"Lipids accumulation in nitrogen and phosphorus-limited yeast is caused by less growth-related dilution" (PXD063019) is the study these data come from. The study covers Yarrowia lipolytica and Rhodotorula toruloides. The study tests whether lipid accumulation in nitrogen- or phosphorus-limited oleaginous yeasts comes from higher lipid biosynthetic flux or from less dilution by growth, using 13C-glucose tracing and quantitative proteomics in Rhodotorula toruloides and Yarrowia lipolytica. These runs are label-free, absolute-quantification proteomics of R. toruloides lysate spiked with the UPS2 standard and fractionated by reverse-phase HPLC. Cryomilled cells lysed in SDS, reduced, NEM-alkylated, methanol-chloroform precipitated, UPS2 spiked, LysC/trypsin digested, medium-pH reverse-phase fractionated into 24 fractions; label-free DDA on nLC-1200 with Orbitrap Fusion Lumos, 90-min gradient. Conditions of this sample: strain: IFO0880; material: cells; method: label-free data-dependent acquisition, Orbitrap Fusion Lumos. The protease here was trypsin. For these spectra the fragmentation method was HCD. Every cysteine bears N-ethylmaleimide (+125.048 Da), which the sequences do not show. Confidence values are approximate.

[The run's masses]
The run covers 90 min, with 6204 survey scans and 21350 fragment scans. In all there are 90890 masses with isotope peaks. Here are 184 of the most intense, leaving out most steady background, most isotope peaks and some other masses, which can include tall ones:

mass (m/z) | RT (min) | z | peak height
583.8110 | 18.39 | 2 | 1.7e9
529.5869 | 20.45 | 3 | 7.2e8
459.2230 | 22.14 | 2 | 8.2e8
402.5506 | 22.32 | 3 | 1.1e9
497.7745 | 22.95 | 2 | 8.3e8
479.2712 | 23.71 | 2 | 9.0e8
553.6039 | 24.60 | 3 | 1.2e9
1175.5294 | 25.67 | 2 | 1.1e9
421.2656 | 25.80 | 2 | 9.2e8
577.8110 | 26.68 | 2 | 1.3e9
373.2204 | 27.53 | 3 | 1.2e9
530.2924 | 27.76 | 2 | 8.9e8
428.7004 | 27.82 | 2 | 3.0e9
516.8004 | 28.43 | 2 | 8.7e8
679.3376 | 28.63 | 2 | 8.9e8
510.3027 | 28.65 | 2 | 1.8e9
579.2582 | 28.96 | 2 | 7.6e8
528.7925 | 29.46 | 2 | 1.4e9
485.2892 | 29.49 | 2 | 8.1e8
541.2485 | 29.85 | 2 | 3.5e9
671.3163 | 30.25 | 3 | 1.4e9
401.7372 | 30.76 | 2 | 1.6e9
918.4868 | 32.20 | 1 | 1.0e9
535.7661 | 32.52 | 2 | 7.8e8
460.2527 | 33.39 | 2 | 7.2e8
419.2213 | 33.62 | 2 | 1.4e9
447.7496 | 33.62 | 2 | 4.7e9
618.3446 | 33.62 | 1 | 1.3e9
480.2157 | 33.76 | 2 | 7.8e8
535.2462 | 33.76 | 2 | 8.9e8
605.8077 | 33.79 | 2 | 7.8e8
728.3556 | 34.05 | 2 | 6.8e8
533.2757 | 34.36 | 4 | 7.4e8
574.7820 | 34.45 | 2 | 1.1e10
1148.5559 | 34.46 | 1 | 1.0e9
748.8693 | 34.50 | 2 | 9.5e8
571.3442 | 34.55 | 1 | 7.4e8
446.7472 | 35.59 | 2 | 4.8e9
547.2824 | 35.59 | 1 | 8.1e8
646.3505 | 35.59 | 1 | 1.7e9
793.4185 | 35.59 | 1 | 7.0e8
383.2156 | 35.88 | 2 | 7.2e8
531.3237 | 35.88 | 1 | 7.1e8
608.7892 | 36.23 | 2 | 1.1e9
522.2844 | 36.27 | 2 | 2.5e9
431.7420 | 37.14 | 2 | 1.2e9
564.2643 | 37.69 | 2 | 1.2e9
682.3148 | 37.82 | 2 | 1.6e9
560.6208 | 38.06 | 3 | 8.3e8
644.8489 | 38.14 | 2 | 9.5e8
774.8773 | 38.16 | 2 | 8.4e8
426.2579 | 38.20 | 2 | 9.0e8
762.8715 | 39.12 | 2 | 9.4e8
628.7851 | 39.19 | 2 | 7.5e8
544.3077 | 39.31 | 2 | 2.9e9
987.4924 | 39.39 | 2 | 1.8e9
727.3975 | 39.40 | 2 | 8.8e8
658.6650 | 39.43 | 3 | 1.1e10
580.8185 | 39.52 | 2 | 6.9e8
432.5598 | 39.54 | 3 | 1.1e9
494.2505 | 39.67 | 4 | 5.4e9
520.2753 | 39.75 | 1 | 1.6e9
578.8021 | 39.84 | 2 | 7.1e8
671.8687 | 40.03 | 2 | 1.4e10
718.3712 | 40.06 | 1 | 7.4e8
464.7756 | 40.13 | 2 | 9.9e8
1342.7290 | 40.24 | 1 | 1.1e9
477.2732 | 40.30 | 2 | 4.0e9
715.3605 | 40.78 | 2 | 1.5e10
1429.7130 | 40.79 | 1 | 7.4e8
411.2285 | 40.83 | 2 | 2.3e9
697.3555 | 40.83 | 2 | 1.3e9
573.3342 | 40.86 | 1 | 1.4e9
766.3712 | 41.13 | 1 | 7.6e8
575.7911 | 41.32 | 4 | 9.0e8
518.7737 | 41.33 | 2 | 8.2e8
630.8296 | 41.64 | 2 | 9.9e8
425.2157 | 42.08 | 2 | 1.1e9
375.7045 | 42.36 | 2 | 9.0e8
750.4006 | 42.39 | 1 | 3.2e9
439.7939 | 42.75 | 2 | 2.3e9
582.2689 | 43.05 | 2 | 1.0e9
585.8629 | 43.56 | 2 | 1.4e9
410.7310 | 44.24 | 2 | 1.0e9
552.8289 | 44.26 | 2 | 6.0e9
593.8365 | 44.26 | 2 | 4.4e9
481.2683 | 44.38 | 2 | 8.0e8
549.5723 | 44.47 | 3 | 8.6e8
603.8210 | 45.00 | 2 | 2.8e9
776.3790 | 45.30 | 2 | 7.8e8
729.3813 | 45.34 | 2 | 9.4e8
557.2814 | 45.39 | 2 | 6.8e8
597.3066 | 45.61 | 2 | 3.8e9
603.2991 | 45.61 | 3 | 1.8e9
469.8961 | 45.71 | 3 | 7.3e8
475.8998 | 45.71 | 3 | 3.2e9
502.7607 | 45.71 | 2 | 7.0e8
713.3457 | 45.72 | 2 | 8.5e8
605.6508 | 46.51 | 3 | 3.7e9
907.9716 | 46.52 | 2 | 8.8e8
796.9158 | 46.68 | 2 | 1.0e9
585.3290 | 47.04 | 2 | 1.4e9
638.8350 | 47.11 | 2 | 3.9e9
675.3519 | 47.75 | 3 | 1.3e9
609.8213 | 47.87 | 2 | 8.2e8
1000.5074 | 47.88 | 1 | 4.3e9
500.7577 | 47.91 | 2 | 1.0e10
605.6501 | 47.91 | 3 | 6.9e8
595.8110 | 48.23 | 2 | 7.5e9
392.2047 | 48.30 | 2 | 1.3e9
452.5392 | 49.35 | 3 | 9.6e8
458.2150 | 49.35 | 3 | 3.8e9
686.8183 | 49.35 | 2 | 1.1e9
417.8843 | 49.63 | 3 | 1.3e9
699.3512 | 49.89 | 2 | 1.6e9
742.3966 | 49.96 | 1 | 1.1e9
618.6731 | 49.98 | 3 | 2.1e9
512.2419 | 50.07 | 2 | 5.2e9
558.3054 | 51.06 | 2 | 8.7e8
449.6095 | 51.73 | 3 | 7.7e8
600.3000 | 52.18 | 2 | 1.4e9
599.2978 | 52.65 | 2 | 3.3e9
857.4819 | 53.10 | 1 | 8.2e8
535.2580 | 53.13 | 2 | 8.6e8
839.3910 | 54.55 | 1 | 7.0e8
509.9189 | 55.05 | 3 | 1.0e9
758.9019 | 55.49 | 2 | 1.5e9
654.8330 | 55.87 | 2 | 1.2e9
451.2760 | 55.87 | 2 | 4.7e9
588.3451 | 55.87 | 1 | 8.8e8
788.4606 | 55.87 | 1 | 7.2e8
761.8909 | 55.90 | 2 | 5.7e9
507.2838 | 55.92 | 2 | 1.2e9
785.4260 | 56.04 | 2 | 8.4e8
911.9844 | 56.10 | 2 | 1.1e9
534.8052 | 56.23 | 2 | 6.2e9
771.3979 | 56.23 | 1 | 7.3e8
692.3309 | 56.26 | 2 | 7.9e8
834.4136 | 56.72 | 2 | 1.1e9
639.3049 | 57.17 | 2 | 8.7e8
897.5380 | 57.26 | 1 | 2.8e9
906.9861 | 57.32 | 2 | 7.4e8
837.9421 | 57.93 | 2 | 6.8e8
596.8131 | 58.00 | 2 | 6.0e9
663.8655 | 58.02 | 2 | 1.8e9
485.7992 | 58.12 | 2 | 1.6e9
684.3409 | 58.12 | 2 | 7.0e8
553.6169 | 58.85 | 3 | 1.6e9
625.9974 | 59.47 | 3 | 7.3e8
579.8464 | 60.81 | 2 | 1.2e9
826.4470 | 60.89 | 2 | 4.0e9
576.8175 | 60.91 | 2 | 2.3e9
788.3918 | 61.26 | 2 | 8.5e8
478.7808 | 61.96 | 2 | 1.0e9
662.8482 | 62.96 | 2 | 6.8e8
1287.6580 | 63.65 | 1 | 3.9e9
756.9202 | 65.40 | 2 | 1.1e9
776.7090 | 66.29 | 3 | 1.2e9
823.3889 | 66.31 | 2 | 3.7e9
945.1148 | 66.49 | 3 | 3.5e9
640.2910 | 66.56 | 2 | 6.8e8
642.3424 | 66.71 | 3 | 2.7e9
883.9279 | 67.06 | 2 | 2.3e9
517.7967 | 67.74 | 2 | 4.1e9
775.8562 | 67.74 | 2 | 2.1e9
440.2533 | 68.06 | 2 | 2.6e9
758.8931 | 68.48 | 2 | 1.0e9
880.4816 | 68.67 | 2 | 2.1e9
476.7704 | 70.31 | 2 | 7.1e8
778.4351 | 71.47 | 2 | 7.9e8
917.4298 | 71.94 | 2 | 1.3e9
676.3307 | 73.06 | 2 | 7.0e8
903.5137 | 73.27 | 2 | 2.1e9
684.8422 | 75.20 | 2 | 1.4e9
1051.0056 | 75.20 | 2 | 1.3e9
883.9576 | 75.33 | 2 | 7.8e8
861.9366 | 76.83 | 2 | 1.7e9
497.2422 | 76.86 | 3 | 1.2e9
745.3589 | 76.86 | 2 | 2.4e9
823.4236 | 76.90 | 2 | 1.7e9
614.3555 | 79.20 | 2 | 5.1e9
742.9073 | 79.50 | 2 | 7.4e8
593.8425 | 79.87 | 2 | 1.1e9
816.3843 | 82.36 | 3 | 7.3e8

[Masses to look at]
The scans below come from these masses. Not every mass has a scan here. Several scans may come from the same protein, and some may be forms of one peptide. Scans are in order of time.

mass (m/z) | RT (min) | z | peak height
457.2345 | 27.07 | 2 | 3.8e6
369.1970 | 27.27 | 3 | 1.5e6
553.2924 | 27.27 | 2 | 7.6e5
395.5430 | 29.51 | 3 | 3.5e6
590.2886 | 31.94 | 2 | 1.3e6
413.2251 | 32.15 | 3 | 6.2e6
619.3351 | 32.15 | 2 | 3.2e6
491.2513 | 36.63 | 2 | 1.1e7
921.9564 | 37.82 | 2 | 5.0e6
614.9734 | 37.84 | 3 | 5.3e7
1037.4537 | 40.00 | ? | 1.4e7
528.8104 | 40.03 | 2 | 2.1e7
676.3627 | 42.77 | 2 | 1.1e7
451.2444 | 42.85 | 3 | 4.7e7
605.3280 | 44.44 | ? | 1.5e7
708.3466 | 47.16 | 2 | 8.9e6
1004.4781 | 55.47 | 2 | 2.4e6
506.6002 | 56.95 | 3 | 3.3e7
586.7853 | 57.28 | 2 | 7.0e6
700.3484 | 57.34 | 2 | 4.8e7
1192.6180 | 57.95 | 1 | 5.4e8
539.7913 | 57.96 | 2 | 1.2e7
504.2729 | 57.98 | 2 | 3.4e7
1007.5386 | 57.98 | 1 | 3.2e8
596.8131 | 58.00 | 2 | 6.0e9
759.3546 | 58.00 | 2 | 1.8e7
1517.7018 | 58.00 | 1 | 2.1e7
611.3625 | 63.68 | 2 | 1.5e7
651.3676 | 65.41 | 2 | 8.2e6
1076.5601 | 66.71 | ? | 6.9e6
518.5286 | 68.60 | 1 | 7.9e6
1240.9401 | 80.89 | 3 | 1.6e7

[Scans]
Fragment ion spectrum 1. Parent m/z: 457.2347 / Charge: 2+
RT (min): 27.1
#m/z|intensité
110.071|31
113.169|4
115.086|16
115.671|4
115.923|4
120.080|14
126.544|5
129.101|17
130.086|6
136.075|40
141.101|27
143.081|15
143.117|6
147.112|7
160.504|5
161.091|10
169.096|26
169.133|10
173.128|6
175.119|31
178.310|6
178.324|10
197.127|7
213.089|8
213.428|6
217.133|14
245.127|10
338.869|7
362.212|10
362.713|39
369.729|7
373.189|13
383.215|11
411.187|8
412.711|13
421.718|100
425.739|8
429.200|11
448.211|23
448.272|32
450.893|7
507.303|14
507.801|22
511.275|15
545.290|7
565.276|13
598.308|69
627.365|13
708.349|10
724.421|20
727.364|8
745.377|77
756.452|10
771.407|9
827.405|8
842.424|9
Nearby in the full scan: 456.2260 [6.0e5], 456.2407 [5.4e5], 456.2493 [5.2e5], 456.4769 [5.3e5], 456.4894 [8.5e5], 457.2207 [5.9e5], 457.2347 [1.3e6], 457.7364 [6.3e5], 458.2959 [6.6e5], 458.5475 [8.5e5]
Interpreted peaks:
175.119 → y1
383.215 → y3
511.275 → y4
598.308 → y5
745.377 → y6
373.189 → y6++
842.424 → y7
421.718 → y7++
169.096 → b2
727.364 → y6-H2O
412.711 → y7-H2O++
141.101 → a2
217.133 → int(PF-CO)
245.127 → int(PF)
110.071 → immonium H
120.080 → immonium F
Top candidate: APFSQAHR 0.99

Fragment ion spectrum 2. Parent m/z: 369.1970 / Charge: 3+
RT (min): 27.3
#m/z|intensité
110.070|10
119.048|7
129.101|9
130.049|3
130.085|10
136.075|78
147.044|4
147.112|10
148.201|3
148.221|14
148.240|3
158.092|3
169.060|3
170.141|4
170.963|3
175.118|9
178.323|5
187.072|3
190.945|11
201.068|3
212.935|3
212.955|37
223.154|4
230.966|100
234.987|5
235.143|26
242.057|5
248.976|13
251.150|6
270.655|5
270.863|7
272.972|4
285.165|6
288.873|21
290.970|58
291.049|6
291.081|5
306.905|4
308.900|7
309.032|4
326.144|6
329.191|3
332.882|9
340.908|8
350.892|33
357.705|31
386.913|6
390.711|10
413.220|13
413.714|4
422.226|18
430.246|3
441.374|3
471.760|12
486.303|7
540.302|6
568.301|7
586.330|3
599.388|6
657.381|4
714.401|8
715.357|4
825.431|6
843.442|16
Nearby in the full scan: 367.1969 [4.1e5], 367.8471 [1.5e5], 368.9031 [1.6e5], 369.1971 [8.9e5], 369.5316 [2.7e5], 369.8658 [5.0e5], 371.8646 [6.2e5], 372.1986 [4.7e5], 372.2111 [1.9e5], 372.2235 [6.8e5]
Interpreted peaks:
147.112 → y1
430.246 → y3
657.381 → y5
329.191 → y5++
714.401 → y6
357.705 → y6++
843.442 → y7
422.226 → y7++
471.760 → y8++
129.101 → y1-H2O
130.085 → y1-NH3
413.220 → y3-NH3
285.165 → y4-NH3++
825.431 → y7-H2O
413.714 → y7-NH3++
235.143 → a2
136.075 → immonium Y
Top candidate: YVEGARPWK 0.99

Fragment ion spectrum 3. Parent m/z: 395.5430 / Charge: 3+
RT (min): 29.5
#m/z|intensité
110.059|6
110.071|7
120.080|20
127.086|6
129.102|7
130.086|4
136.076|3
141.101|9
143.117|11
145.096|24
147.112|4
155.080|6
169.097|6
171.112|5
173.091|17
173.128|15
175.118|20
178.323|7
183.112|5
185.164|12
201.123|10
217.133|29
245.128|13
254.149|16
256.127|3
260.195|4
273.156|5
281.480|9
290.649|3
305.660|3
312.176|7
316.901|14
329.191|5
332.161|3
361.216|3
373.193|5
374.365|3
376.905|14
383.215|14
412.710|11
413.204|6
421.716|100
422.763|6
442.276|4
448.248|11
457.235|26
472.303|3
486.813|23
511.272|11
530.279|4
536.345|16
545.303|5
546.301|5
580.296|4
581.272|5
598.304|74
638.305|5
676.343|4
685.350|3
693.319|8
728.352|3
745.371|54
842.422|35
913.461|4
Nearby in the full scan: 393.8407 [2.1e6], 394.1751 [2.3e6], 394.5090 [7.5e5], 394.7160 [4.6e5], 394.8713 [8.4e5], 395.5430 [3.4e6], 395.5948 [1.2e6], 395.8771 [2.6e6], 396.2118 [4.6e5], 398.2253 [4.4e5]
Against scan 1, the neutral mass is about 271.15 Da heavier. Recurring here: that scan's y1, y3, y4, y5, y6, y6++, y7 and y7++.
Interpreted peaks:
175.118 → y1
312.176 → y2
383.215 → y3
511.272 → y4
598.304 → y5
745.371 → y6
373.193 → y6++
842.422 → y7
421.716 → y7++
913.461 → y8
457.235 → y8++
173.091 → b2
580.296 → y5-H2O
581.272 → y5-NH3
290.649 → y5-H2O++
728.352 → y6-NH3
412.710 → y7-H2O++
413.204 → y7-NH3++
155.080 → b2-H2O
254.149 → b3-H2O
145.096 → a2
141.101 → int(AP-CO)
143.117 → int(VA-CO)
169.097 → int(AP)
171.112 → int(VA)
173.128 → int(TV-CO)
183.112 → int(TV-H2O)
201.123 → int(TV)
217.133 → int(PF-CO)
245.128 → int(PF)
332.161 → int(PFS)
110.071 → immonium H
120.080 → immonium F
Top candidate: ATVAPFSQAHR 0.99

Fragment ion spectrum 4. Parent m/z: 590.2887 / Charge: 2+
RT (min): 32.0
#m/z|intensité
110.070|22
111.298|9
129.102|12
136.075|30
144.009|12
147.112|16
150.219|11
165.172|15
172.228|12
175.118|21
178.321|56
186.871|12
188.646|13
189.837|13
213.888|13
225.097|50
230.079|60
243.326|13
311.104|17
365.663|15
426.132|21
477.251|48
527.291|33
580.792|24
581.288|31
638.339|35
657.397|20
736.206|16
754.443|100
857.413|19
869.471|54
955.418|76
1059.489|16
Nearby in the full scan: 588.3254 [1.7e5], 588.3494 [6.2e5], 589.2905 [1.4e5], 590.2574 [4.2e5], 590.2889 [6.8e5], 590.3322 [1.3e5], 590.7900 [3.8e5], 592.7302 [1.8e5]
Interpreted peaks:
147.112 → y1
657.397 → y7
754.443 → y8
869.471 → y9
311.104 → b2
426.132 → b3
129.102 → y1-H2O
581.288 → precursor-H2O++
136.075 → immonium Y
Top candidate: YM(ox)DPPSAIAAK 0.75

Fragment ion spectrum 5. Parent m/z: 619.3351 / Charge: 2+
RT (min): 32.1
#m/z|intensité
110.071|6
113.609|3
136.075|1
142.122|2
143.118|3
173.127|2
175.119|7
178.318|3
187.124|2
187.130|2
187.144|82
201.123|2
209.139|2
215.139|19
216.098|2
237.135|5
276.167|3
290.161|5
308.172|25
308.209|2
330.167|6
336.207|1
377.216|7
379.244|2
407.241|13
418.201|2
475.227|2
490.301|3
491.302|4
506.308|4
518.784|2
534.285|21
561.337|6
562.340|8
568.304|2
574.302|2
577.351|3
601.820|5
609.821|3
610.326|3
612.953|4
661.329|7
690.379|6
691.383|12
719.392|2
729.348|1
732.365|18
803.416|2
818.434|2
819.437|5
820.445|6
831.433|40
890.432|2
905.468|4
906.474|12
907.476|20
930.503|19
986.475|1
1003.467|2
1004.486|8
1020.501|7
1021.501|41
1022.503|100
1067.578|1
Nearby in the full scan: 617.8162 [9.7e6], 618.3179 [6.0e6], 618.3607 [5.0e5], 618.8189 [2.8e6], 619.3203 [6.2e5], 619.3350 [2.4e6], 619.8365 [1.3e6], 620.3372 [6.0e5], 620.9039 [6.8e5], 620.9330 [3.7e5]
Interpreted peaks:
175.119 → y1
418.201 → y3
475.227 → y4
574.302 → y5
661.329 → y6
732.365 → y7
831.433 → y8
930.503 → y9
534.285 → y10++
308.172 → b3
407.241 → b4
506.308 → b5
577.351 → b6
290.161 → b3-H2O
143.118 → a2
379.244 → a4
610.326 → precursor-H2O++
110.071 → immonium H
Top candidate: GIHVVASVGNER 0.99
Likely co-fragmented peptide: TIDSQEALTTR (2+), giving b2 215.139, y2 276.167, b3 330.167, y3 377.216, y4 490.301, y5 561.337, y6 690.379, y7 818.434, y8 905.468, y9 1020.501

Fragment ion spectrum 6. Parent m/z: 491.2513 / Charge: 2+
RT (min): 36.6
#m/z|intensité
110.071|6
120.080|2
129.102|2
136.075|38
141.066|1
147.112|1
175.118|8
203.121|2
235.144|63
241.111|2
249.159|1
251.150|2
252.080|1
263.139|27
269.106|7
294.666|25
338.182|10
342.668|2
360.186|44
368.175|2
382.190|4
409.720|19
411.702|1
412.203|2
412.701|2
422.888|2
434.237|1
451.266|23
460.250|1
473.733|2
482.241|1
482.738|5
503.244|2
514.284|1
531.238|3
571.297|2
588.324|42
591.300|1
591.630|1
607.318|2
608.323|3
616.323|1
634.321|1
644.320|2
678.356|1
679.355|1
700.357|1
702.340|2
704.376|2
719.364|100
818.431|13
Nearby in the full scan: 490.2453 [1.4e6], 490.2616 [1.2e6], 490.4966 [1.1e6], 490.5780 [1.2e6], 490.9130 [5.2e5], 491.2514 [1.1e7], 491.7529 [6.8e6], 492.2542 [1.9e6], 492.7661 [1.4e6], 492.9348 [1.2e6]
Interpreted peaks:
175.118 → y1
338.182 → y2
451.266 → y3
588.324 → y4
294.666 → y4++
719.364 → y5
360.186 → y5++
818.431 → y6
409.720 → y6++
263.139 → b2
531.238 → b4
644.320 → b5
434.237 → y3-NH3
571.297 → y4-NH3
702.340 → y5-NH3
235.144 → a2
503.244 → a4
616.323 → a5
482.738 → precursor-NH3++
241.111 → int(MH-CO)
251.150 → int(HL)
269.106 → int(MH)
368.175 → int(VMH)
382.190 → int(MHL)
110.071 → immonium H
136.075 → immonium Y
Top candidate: YVMHLYR 0.99

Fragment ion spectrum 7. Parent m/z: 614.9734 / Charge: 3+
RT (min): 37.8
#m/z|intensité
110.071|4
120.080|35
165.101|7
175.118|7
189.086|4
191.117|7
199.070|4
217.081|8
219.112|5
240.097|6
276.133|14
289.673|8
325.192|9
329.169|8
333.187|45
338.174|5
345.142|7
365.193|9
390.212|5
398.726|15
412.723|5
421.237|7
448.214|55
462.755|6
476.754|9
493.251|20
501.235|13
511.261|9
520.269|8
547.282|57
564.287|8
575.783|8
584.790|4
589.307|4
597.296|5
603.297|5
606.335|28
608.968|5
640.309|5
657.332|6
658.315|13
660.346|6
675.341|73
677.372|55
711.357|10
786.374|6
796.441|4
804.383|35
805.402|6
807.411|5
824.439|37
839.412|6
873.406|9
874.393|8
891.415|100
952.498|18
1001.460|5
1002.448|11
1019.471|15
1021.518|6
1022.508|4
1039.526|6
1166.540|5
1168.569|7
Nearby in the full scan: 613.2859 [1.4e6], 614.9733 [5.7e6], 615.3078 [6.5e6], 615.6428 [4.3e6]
Interpreted peaks:
175.118 → y1
333.187 → y3
448.214 → y4
547.282 → y5
675.341 → y6
338.174 → y6++
804.383 → y7
891.415 → y8
1019.471 → y9
1166.540 → y10
365.193 → b3
493.251 → b4
606.335 → b5
677.372 → b6
824.439 → b7
412.723 → b7++
952.498 → b8
476.754 → b8++
1039.526 → b9
520.269 → b9++
1168.569 → b10
584.790 → b10++
657.332 → y6-H2O
658.315 → y6-NH3
329.169 → y6-H2O++
786.374 → y7-H2O
873.406 → y8-H2O
874.393 → y8-NH3
1001.460 → y9-H2O
1002.448 → y9-NH3
501.235 → y9-H2O++
589.307 → b5-NH3
660.346 → b6-NH3
807.411 → b7-NH3
1021.518 → b9-H2O
1022.508 → b9-NH3
511.261 → b9-H2O++
575.783 → b10-H2O++
640.309 → b11-NH3++
796.441 → a7
608.968 → precursor-H2O+++
189.086 → int(SE-CO)
191.117 → int(AF-CO)
199.070 → int(SE-H2O)
217.081 → int(SE)
219.112 → int(AF)
276.133 → int(FQ)
345.142 → int(QSE)
110.071 → immonium H
120.080 → immonium F
Top candidate: LNHQIAFQSEQVDGTR 0.99

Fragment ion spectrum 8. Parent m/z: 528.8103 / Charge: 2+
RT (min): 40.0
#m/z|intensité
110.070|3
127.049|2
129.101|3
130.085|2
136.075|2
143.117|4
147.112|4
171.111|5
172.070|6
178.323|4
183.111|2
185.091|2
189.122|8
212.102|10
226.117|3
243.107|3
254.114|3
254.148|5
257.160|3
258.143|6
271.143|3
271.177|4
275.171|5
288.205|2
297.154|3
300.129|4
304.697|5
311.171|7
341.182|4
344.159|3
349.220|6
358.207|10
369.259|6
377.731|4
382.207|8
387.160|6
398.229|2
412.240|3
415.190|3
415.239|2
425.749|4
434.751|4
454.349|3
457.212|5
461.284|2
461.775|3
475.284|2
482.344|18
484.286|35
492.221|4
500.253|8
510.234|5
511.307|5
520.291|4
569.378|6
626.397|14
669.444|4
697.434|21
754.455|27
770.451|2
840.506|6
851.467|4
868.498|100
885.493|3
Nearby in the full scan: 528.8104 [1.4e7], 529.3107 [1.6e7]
Interpreted peaks:
189.122 → y2
369.259 → b3
482.344 → b4
569.378 → b5
626.397 → b6
697.434 → b7
349.220 → b7++
754.455 → b8
377.731 → b8++
868.498 → b9
434.751 → b9++
484.286 → b10++
171.111 → y2-H2O
304.697 → b6-H2O++
851.467 → b9-NH3
425.749 → b9-H2O++
475.284 → b10-H2O++
454.349 → a4
840.506 → a9
520.291 → precursor-NH3++
172.070 → int(GN)
243.107 → int(AGN)
258.143 → int(ISG)
300.129 → int(GAGN)
Top candidate: RVLISGAGNVA 0.99

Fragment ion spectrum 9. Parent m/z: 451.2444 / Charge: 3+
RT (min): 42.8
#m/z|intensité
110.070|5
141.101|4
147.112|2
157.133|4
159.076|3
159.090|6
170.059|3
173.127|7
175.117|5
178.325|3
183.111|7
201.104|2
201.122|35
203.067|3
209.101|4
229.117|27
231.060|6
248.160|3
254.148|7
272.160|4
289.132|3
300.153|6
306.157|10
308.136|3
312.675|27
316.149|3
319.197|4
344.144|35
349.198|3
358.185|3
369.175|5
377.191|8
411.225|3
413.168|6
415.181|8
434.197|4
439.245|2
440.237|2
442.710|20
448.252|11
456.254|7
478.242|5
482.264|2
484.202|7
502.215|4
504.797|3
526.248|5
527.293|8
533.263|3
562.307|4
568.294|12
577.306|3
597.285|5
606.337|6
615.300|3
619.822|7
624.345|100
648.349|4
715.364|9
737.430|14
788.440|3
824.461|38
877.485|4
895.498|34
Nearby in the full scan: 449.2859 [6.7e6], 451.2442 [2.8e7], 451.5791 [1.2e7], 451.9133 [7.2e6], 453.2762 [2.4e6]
Interpreted peaks:
147.112 → y1
248.160 → y2
319.197 → y3
456.254 → y4
527.293 → y5
624.345 → y6
312.675 → y6++
737.430 → y7
824.461 → y8
895.498 → y9
448.252 → y9++
504.797 → y10++
562.307 → y11++
619.822 → y12++
229.117 → b2
344.144 → b3
615.300 → b6
606.337 → y6-H2O
877.485 → y9-H2O
439.245 → y9-H2O++
597.285 → b6-H2O
201.122 → a2
316.149 → a3
159.076 → int(AS)
203.067 → int(DD-CO)
209.101 → int(AH)
231.060 → int(DD)
254.148 → int(LAS-H2O)
272.160 → int(LAS)
300.153 → int(DLA)
306.157 → int(PAH)
377.191 → int(PAHA)
415.181 → int(DDLA)
478.242 → int(PAHAT)
110.070 → immonium H
Top candidate: IDDLASLPAHATK 0.99

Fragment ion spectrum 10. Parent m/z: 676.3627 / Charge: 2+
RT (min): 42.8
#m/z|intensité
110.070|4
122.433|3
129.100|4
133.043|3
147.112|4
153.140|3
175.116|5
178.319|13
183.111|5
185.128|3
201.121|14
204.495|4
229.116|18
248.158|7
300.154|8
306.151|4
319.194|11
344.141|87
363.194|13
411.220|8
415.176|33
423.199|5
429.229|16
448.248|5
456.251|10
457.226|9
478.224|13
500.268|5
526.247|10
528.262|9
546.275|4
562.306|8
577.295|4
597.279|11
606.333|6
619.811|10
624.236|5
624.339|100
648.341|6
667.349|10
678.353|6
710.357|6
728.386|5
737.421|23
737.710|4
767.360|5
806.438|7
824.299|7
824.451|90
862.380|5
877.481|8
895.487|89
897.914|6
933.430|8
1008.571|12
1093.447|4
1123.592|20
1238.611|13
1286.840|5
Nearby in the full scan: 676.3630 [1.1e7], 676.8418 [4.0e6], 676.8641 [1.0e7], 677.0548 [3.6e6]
Same neutral mass as scan 9, in a different charge state and at about the same time. Recurring here: scan 9's y4, y6, y7, y8, y9, y9++, y11++ and y12++.
Interpreted peaks:
147.112 → y1
248.158 → y2
319.194 → y3
456.251 → y4
624.339 → y6
737.421 → y7
824.451 → y8
895.487 → y9
448.248 → y9++
1008.571 → y10
1123.592 → y11
562.306 → y11++
1238.611 → y12
619.811 → y12++
229.116 → b2
344.141 → b3
457.226 → b4
528.262 → b5
728.386 → b7
129.100 → y1-H2O
606.333 → y6-H2O
806.438 → y8-H2O
877.481 → y9-H2O
597.279 → b6-H2O
710.357 → b7-H2O
201.121 → a2
429.229 → a4
500.268 → a5
667.349 → precursor-H2O++
185.128 → int(LA)
300.154 → int(DLA)
306.151 → int(PAH)
415.176 → int(DDLA)
110.070 → immonium H
Top candidate: IDDLASLPAHATK 0.99

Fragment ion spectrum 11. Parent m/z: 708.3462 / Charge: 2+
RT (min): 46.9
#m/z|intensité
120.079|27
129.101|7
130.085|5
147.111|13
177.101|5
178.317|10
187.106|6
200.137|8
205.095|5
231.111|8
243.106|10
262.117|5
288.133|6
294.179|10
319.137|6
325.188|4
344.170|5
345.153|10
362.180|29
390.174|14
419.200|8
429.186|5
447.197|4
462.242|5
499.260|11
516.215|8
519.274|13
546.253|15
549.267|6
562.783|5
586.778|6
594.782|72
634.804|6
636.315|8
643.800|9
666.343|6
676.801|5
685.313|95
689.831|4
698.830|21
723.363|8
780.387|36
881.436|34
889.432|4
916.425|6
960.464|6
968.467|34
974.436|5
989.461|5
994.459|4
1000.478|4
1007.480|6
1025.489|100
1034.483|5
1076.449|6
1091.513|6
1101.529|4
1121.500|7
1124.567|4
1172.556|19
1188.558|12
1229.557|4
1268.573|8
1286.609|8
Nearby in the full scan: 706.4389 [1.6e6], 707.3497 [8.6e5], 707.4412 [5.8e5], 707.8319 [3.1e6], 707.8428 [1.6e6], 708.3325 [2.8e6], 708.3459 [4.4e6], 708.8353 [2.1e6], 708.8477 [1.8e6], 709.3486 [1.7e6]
Interpreted peaks:
147.111 → y1
994.459 → y8
1091.513 → y9
546.253 → y9++
1188.558 → y10
594.782 → y10++
325.188 → b3
129.101 → y1-H2O
130.085 → y1-NH3
1124.567 → y10-CH4SO
562.783 → y10-CH4SO++
200.137 → a2
120.079 → immonium F
Top candidate: NIPPPM(ox)FTPEEK 0.90
Likely co-fragmented peptide: GAGGFGSTGGFGVSEK (2+), giving b4 243.106, b5 390.174, b6 447.197, y5 519.274, y6 666.343, y7 723.363, y8 780.387, y9 881.436, y10 968.467, y11 1025.489, y12 1172.556

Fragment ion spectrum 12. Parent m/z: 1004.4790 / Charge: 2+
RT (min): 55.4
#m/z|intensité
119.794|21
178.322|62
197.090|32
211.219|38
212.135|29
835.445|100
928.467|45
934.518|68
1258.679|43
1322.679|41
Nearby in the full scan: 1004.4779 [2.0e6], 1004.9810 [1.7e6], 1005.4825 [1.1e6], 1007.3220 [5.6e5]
Interpreted peaks:
835.445 → y7
934.518 → y8
1322.679 → y11
Top candidate: GAQEDNAQM(ox)LVFNTQVAR 0.60

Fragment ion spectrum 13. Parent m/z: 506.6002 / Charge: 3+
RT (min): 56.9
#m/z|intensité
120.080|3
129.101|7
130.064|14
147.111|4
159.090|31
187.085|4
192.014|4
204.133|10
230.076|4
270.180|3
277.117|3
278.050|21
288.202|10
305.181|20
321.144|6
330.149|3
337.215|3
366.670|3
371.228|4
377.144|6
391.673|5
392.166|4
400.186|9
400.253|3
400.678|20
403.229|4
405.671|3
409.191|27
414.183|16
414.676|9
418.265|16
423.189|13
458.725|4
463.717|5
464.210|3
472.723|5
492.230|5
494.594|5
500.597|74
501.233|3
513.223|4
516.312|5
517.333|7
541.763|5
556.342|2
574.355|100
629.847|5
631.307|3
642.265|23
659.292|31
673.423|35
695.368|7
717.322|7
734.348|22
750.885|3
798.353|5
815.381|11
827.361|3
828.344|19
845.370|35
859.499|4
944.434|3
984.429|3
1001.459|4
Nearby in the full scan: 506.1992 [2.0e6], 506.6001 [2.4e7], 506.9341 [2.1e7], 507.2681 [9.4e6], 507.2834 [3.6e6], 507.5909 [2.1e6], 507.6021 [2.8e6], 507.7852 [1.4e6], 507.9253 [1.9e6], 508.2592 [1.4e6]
Interpreted peaks:
147.111 → y1
204.133 → y2
305.181 → y3
418.265 → y4
517.333 → y5
574.355 → y6
673.423 → y7
337.215 → y7++
859.499 → y8
629.847 → y11++
695.368 → y12++
659.292 → b5
330.149 → b5++
845.370 → b6
423.189 → b6++
944.434 → b7
472.723 → b7++
1001.459 → b8
501.233 → b8++
129.101 → y1-H2O
400.253 → y4-H2O
556.342 → y6-H2O
513.223 → b4-NH3
642.265 → b5-NH3
321.144 → b5-H2O++
827.361 → b6-H2O
828.344 → b6-NH3
414.183 → b6-H2O++
414.676 → b6-NH3++
463.717 → b7-H2O++
464.210 → b7-NH3++
984.429 → b8-NH3
492.230 → b8-H2O++
541.763 → b9-H2O++
500.597 → precursor-H2O+++
270.180 → int(GVL)
371.228 → int(GVLT)
159.090 → immonium W
Top candidate: QMRNEWVGVLTGK 0.99

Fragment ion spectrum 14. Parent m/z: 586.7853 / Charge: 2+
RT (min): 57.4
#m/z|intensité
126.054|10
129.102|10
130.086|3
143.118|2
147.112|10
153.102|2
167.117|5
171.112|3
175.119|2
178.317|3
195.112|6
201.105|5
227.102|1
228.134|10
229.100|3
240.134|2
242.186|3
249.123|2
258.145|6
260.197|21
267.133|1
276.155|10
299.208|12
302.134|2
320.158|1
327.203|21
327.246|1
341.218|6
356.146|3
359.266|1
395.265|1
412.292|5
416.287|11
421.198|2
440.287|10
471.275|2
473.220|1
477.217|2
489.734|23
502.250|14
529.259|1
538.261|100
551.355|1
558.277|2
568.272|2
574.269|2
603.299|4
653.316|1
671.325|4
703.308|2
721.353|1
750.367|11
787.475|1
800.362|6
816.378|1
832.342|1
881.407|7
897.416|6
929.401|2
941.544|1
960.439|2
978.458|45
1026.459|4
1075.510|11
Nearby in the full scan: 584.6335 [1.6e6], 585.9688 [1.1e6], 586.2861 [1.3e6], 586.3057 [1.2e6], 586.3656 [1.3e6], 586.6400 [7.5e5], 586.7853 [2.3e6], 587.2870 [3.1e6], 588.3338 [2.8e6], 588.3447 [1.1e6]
Interpreted peaks:
147.112 → y1
276.155 → y2
502.250 → y4
603.299 → y5
750.367 → y6
881.407 → y7
978.458 → y8
489.734 → y8++
1075.510 → y9
538.261 → y9++
195.112 → b2
671.325 → b6
897.416 → b8
1026.459 → b9
129.102 → y1-H2O
130.086 → y1-NH3
258.145 → y2-H2O
529.259 → y9-H2O++
653.316 → b6-H2O
167.117 → a2
201.105 → int(PM-CO)
227.102 → int(PE)
229.100 → int(PM)
249.123 → int(FT)
356.146 → int(PEE)
473.220 → int(PPMF)
477.217 → int(PMFT)
574.269 → int(PPMFT)
703.308 → int(PMFTPE)
Top candidate: PPPMFTPEEK 0.99

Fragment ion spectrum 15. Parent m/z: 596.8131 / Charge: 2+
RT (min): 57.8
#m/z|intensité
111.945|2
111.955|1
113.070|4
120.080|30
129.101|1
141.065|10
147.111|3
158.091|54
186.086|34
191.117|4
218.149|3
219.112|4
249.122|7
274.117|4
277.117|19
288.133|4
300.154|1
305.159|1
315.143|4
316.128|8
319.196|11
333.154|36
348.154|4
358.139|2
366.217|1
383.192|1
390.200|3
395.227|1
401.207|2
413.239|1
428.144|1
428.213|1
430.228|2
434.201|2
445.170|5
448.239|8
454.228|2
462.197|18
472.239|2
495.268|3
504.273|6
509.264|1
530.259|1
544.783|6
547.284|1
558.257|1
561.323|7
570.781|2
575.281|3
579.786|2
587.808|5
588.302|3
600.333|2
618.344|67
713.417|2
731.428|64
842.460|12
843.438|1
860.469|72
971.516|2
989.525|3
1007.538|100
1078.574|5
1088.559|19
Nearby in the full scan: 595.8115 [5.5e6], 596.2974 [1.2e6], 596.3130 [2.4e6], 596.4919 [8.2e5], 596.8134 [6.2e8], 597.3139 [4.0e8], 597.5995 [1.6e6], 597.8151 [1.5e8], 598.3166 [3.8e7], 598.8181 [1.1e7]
Interpreted peaks:
147.111 → y1
218.149 → y2
319.196 → y3
448.239 → y4
561.323 → y5
618.344 → y6
731.428 → y7
366.217 → y7++
860.469 → y8
1007.538 → y9
504.273 → y9++
1078.574 → y10
186.086 → b2
333.154 → b3
462.197 → b4
575.281 → b5
129.101 → y1-H2O
430.228 → y4-H2O
600.333 → y6-H2O
713.417 → y7-H2O
842.460 → y8-H2O
843.438 → y8-NH3
989.525 → y9-H2O
495.268 → y9-H2O++
315.143 → b3-H2O
316.128 → b3-NH3
445.170 → b4-NH3
558.257 → b5-NH3
158.091 → a2
305.159 → a3
434.201 → a4
547.284 → a5
587.808 → precursor-H2O++
588.302 → precursor-NH3++
191.117 → int(AF-CO)
219.112 → int(AF)
249.122 → int(FE-CO)
277.117 → int(FE)
300.154 → int(EIG)
348.154 → int(AFE)
390.200 → int(FEI)
413.239 → int(EIGL)
120.080 → immonium F
Top candidate: NAFEIGLETAK 0.99

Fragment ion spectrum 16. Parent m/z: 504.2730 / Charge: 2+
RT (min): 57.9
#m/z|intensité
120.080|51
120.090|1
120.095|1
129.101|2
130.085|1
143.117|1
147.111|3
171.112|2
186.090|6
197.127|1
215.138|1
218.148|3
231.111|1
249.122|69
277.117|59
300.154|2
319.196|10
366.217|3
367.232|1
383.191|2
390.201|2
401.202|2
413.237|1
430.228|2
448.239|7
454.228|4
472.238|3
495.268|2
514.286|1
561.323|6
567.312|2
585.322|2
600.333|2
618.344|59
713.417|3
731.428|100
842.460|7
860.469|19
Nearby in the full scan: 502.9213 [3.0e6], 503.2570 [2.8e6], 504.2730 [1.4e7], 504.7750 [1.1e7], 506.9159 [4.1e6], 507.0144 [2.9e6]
Relative to scan 15, the neutral mass is about 185.08 Da lighter. The two peak together, so the shorter may have broken off the longer in the ion source. Recurring here: scan 15's y2, y3, y4, y5, y6, y7, y7++ and y8. Moved by the same mass: that scan's b4 to 277.117 (b2 here), b5 to 390.201 (b3 here).
Interpreted peaks:
147.111 → y1
218.148 → y2
319.196 → y3
448.239 → y4
561.323 → y5
618.344 → y6
731.428 → y7
366.217 → y7++
860.469 → y8
277.117 → b2
390.201 → b3
129.101 → y1-H2O
130.085 → y1-NH3
430.228 → y4-H2O
600.333 → y6-H2O
713.417 → y7-H2O
842.460 → y8-H2O
249.122 → a2
495.268 → precursor-H2O++
143.117 → int(IG-CO)
171.112 → int(IG)
300.154 → int(EIG)
401.202 → int(GLET)
413.237 → int(EIGL)
120.080 → immonium F
Top candidate: FEIGLETAK 0.99

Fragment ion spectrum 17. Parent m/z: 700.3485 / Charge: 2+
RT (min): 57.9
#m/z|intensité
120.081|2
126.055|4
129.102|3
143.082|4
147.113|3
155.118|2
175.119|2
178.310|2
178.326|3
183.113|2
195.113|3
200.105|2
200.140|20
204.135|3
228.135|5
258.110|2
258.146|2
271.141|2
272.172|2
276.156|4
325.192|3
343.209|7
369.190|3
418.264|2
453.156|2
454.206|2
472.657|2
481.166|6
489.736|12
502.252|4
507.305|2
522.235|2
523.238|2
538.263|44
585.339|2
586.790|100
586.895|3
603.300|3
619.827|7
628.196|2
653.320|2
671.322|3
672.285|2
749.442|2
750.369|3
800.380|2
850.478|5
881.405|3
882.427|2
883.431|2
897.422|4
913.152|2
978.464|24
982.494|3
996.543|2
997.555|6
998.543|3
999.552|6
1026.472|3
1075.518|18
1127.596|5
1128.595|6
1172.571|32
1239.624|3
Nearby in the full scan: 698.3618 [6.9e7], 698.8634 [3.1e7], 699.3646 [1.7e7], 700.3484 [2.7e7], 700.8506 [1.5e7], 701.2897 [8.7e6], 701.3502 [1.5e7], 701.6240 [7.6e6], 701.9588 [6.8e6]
Compared with scan 11, this peptide measures about 16.00 Da lighter. Recurring here: that scan's b3 and y1. Shifted by that mass, divided by the ion's charge: that scan's y8 to 978.464, y9 to 1075.518, y9++ to 538.263, y10 to 1172.571, y10++ to 586.790.
Interpreted peaks:
147.113 → y1
276.156 → y2
502.252 → y4
603.300 → y5
750.369 → y6
881.405 → y7
978.464 → y8
489.736 → y8++
1075.518 → y9
538.263 → y9++
1172.571 → y10
586.790 → y10++
228.135 → b2
325.192 → b3
129.102 → y1-H2O
258.146 → y2-H2O
200.140 → a2
195.113 → int(PP)
671.322 → int(PPPMFT)
120.081 → immonium F
Top candidate: NIPPPMFTPEEK 0.99

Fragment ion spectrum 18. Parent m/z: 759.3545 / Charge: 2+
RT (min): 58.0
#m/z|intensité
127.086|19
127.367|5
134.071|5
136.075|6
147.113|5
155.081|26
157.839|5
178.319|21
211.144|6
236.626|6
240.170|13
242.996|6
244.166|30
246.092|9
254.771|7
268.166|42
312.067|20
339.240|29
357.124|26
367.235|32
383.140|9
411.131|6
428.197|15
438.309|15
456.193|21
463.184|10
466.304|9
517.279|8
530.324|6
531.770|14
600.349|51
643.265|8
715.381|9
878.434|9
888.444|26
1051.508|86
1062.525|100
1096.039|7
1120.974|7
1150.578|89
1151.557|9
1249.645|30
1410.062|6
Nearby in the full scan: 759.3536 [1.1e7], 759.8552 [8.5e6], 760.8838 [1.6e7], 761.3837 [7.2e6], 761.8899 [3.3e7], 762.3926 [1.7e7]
Interpreted peaks:
600.349 → y6
715.381 → y7
878.434 → y8
1062.525 → y10
531.770 → y10++
357.124 → b2
456.193 → b3
428.197 → a3
463.184 → int(PSYD)
136.075 → immonium Y
Top candidate: CQVPSYDPATGVR 0.90

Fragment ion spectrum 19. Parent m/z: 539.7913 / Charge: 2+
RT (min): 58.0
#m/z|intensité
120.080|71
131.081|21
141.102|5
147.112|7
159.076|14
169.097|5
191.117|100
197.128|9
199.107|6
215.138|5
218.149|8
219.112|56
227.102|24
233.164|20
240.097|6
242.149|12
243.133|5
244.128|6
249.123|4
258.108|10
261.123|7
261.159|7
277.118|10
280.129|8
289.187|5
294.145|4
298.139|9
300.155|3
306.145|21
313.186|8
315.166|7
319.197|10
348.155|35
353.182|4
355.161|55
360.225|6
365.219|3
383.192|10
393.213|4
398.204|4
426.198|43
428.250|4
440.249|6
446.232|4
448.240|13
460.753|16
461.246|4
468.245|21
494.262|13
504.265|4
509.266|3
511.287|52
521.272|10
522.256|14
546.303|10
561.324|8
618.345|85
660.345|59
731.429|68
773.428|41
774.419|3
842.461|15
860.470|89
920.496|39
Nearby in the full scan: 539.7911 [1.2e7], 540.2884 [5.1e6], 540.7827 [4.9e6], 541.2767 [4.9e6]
Compared with scan 16, the neutral mass is about 71.04 Da heavier. Shared peaks include scan 16's y1, y2, y3, y4, y5, y6, y7 and y8. Moved by the same mass: that scan's b2 to 348.155 (b3 here).
Interpreted peaks:
147.112 → y1
218.149 → y2
319.197 → y3
448.240 → y4
561.324 → y5
618.345 → y6
731.429 → y7
860.470 → y8
219.112 → b2
348.155 → b3
842.461 → y8-H2O
191.117 → a2
215.138 → int(EI-CO)
243.133 → int(EI)
249.123 → int(FE-CO)
277.118 → int(FE)
300.155 → int(EIG)
120.080 → immonium F
Top candidate: AFEIGLETAK 0.99

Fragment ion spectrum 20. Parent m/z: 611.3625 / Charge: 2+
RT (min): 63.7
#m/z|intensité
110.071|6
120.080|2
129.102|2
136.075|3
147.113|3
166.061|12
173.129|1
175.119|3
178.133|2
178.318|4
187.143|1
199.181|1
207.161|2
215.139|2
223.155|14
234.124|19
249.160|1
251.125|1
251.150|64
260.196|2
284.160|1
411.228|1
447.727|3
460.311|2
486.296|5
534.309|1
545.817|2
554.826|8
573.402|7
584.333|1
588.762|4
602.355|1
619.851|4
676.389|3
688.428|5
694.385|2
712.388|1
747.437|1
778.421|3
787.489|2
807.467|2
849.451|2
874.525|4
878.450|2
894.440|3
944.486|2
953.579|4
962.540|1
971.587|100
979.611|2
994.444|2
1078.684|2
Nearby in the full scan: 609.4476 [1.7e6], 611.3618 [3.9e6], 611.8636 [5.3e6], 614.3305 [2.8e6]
Interpreted peaks:
147.113 → y1
260.196 → y2
460.311 → y4
573.402 → y5
688.428 → y6
787.489 → y7
874.525 → y8
971.587 → y9
486.296 → y9++
554.826 → y10++
251.150 → b2
534.309 → b5
849.451 → b8
962.540 → b9
129.102 → y1-H2O
953.579 → y9-H2O
545.817 → y10-H2O++
223.155 → a2
602.355 → precursor-H2O++
284.160 → int(PSV)
110.071 → immonium H
Top candidate: LHPSVN(deam)LSILK 0.99

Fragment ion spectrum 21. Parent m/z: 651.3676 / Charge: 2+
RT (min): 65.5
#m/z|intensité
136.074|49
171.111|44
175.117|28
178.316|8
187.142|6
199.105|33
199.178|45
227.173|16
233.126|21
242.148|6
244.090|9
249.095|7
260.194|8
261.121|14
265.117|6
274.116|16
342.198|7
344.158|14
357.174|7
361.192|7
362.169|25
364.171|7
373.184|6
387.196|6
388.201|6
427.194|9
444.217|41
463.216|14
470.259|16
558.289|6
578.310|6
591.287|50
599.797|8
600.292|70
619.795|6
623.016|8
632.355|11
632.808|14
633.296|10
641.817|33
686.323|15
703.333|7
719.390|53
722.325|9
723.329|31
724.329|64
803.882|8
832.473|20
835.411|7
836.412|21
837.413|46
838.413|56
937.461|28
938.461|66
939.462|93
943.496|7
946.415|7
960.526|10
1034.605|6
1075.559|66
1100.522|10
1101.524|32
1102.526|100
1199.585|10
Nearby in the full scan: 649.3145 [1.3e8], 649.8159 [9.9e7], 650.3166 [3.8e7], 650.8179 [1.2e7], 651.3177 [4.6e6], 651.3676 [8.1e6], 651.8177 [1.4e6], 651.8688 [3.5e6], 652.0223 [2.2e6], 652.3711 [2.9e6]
Interpreted peaks:
260.194 → y2
632.355 → y6
719.390 → y7
832.473 → y8
960.526 → y9
1075.559 → y10
227.173 → b2
342.198 → b3
470.259 → b4
943.496 → y9-NH3
199.178 → a2
Top candidate: LIDQISGSLDLK 0.99

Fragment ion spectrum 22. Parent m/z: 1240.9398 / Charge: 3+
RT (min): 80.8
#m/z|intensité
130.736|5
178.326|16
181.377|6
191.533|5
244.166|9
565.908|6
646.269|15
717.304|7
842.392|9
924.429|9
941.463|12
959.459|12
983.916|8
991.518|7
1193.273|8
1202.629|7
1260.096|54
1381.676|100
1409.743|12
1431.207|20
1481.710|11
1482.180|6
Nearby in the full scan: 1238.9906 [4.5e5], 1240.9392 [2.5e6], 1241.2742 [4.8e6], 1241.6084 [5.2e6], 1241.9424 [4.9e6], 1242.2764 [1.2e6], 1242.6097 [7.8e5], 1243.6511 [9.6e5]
Interpreted peaks:
244.166 → y2
991.518 → y9
1409.743 → y13
1202.629 → y23++
1381.676 → y27++
1431.207 → y28++
1481.710 → y29++
646.269 → b6
959.459 → b9
842.392 → b8-H2O
941.463 → b9-H2O
Top candidate: NTDSLDITVPSSSSTSTPSTFSVPLAHPATYLSDPK 0.60

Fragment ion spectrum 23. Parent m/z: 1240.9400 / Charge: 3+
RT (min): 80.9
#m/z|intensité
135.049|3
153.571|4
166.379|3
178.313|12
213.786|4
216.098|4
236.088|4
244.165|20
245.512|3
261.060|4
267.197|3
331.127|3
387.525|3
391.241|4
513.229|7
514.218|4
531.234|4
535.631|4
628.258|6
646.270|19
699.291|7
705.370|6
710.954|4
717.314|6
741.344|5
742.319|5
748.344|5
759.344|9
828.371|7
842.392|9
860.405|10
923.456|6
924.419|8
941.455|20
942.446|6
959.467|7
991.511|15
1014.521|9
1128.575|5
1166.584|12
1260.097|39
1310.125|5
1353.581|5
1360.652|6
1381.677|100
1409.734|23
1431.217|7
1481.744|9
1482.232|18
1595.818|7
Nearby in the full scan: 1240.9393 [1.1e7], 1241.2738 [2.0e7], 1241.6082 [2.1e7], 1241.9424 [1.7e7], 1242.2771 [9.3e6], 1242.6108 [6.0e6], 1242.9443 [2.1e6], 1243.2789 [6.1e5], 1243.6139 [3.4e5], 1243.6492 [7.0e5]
Interpreted peaks:
244.165 → y2
991.511 → y9
1128.575 → y10
1409.734 → y13
705.370 → y13++
1595.818 → y15
1014.521 → y19++
1381.677 → y27++
1431.217 → y28++
1481.744 → y29++
216.098 → b2
331.127 → b3
531.234 → b5
646.270 → b6
759.344 → b7
860.405 → b8
959.467 → b9
513.229 → b5-H2O
514.218 → b5-NH3
628.258 → b6-H2O
741.344 → b7-H2O
742.319 → b7-NH3
842.392 → b8-H2O
941.455 → b9-H2O
942.446 → b9-NH3
Top candidate: NTDSLDITVPSSSSTSTPSTFSVPLAHPATYLSDPK 0.90

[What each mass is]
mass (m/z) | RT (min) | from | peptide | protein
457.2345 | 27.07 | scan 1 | APFSQAHR | NADH dehydrogenase [ubiquinone] 1 beta subcomplex subunit 9 (A0A061ATK7)
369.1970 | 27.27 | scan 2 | YVEGARPWK | Glutamate dehydrogenase (A0A2T0AFQ8)
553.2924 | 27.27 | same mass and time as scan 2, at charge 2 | YVEGARPWK | Glutamate dehydrogenase (A0A2T0AFQ8)
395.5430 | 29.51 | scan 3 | ATVAPFSQAHR | NADH dehydrogenase [ubiquinone] 1 beta subcomplex subunit 9 (A0A061ATK7)
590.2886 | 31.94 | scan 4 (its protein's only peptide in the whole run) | YM(ox)DPPSAIAAK (uncertain) | KU80, if the peptide is right (rests on one peptide)
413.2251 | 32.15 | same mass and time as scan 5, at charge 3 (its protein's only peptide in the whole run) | GIHVVASVGNER | RHTO0S05e01794g1_1 (A0A061ARY2) (rests on one peptide)
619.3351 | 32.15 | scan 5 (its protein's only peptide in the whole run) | GIHVVASVGNER | RHTO0S05e01794g1_1 (A0A061ARY2) (rests on one peptide)
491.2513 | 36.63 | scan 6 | YVMHLYR | NADH dehydrogenase [ubiquinone] 1 beta subcomplex subunit 9 (A0A061ATK7)
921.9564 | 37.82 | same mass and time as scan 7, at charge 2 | LNHQIAFQSEQVDGTR | Structural maintenance of chromosomes protein (A0A0K3CPF8)
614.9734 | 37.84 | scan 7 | LNHQIAFQSEQVDGTR | Structural maintenance of chromosomes protein (A0A0K3CPF8)
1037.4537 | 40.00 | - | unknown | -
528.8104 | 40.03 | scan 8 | RVLISGAGNVA | Glutamate dehydrogenase (A0A2T0AFQ8)
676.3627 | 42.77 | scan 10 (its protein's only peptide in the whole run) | IDDLASLPAHATK | Pyridoxal phosphate-dependent transferase (A0A0K3C9S5) (rests on one peptide)
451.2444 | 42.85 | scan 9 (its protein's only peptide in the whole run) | IDDLASLPAHATK | Pyridoxal phosphate-dependent transferase (A0A0K3C9S5) (rests on one peptide)
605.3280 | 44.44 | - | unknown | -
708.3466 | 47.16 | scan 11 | NIPPPM(ox)FTPEEK | NADH dehydrogenase [ubiquinone] 1 beta subcomplex subunit 9 (A0A061ATK7)
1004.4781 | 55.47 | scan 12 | GAQEDNAQM(ox)LVFNTQVAR (uncertain) | Structural maintenance of chromosomes protein (A0A0K3CPF8), if the peptide is right
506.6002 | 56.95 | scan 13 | QMRNEWVGVLTGK | Glutamate dehydrogenase (A0A2T0AFQ8)
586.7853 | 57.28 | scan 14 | PPPMFTPEEK | NADH dehydrogenase [ubiquinone] 1 beta subcomplex subunit 9 (A0A061ATK7)
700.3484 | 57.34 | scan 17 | NIPPPMFTPEEK | NADH dehydrogenase [ubiquinone] 1 beta subcomplex subunit 9 (A0A061ATK7)
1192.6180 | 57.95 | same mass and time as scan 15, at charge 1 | NAFEIGLETAK | Glutamate dehydrogenase (A0A2T0AFQ8)
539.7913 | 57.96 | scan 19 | AFEIGLETAK | Glutamate dehydrogenase (A0A2T0AFQ8)
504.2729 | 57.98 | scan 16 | FEIGLETAK | Glutamate dehydrogenase (A0A2T0AFQ8)
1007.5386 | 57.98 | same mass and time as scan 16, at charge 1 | FEIGLETAK | Glutamate dehydrogenase (A0A2T0AFQ8)
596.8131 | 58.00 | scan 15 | NAFEIGLETAK | Glutamate dehydrogenase (A0A2T0AFQ8)
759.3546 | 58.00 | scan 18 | CQVPSYDPATGVR | MOSC N-terminal beta barrel domain-domain containing protein (A0A2T0A0G5)
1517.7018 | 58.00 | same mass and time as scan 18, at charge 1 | CQVPSYDPATGVR | MOSC N-terminal beta barrel domain-domain containing protein (A0A2T0A0G5)
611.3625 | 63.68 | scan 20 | LHPSVN(deam)LSILK | Glutamate dehydrogenase (A0A2T0AFQ8)
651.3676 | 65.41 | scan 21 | LIDQISGSLDLK | Structural maintenance of chromosomes protein (A0A0K3CPF8)
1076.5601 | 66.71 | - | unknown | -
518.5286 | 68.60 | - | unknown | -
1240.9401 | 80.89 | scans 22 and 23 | NTDSLDITVPSSSSTSTPSTFSVPLAHPATYLSDPK | MOSC N-terminal beta barrel domain-domain containing protein (A0A2T0A0G5)

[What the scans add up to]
- Scans 1, 3, 6, 11, 14 and 17: 5 peptides of NADH dehydrogenase [ubiquinone] 1 beta subcomplex subunit 9 (FGENESH: predicted gene_12.222, A0A061ATK7). These scans cover residues 6-16, 18-24 and 97-108 of its 120 residues.
- Scans 2, 8, 13, 15, 16, 19 and 20: 7 peptides of Glutamate dehydrogenase (AAT19DRAFT_12248, A0A2T0AFQ8). These scans cover residues 78-88, 166-178, 216-226, 287-295 and 400-410 of its 444 residues.
- Scans 7 and 21: 2 peptides of Structural maintenance of chromosomes protein (FGENESH: predicted gene_18.26, A0A0K3CPF8). These scans cover residues 197-208 and 854-869 of its 1264 residues. Scan 12 may belong here too.
- Scans 18 and 23: 2 peptides of MOSC N-terminal beta barrel domain-domain containing protein (AAT19DRAFT_10347, A0A2T0A0G5). These scans cover residues 76-111 and 269-281 of its 347 residues. Scan 22 may belong here too.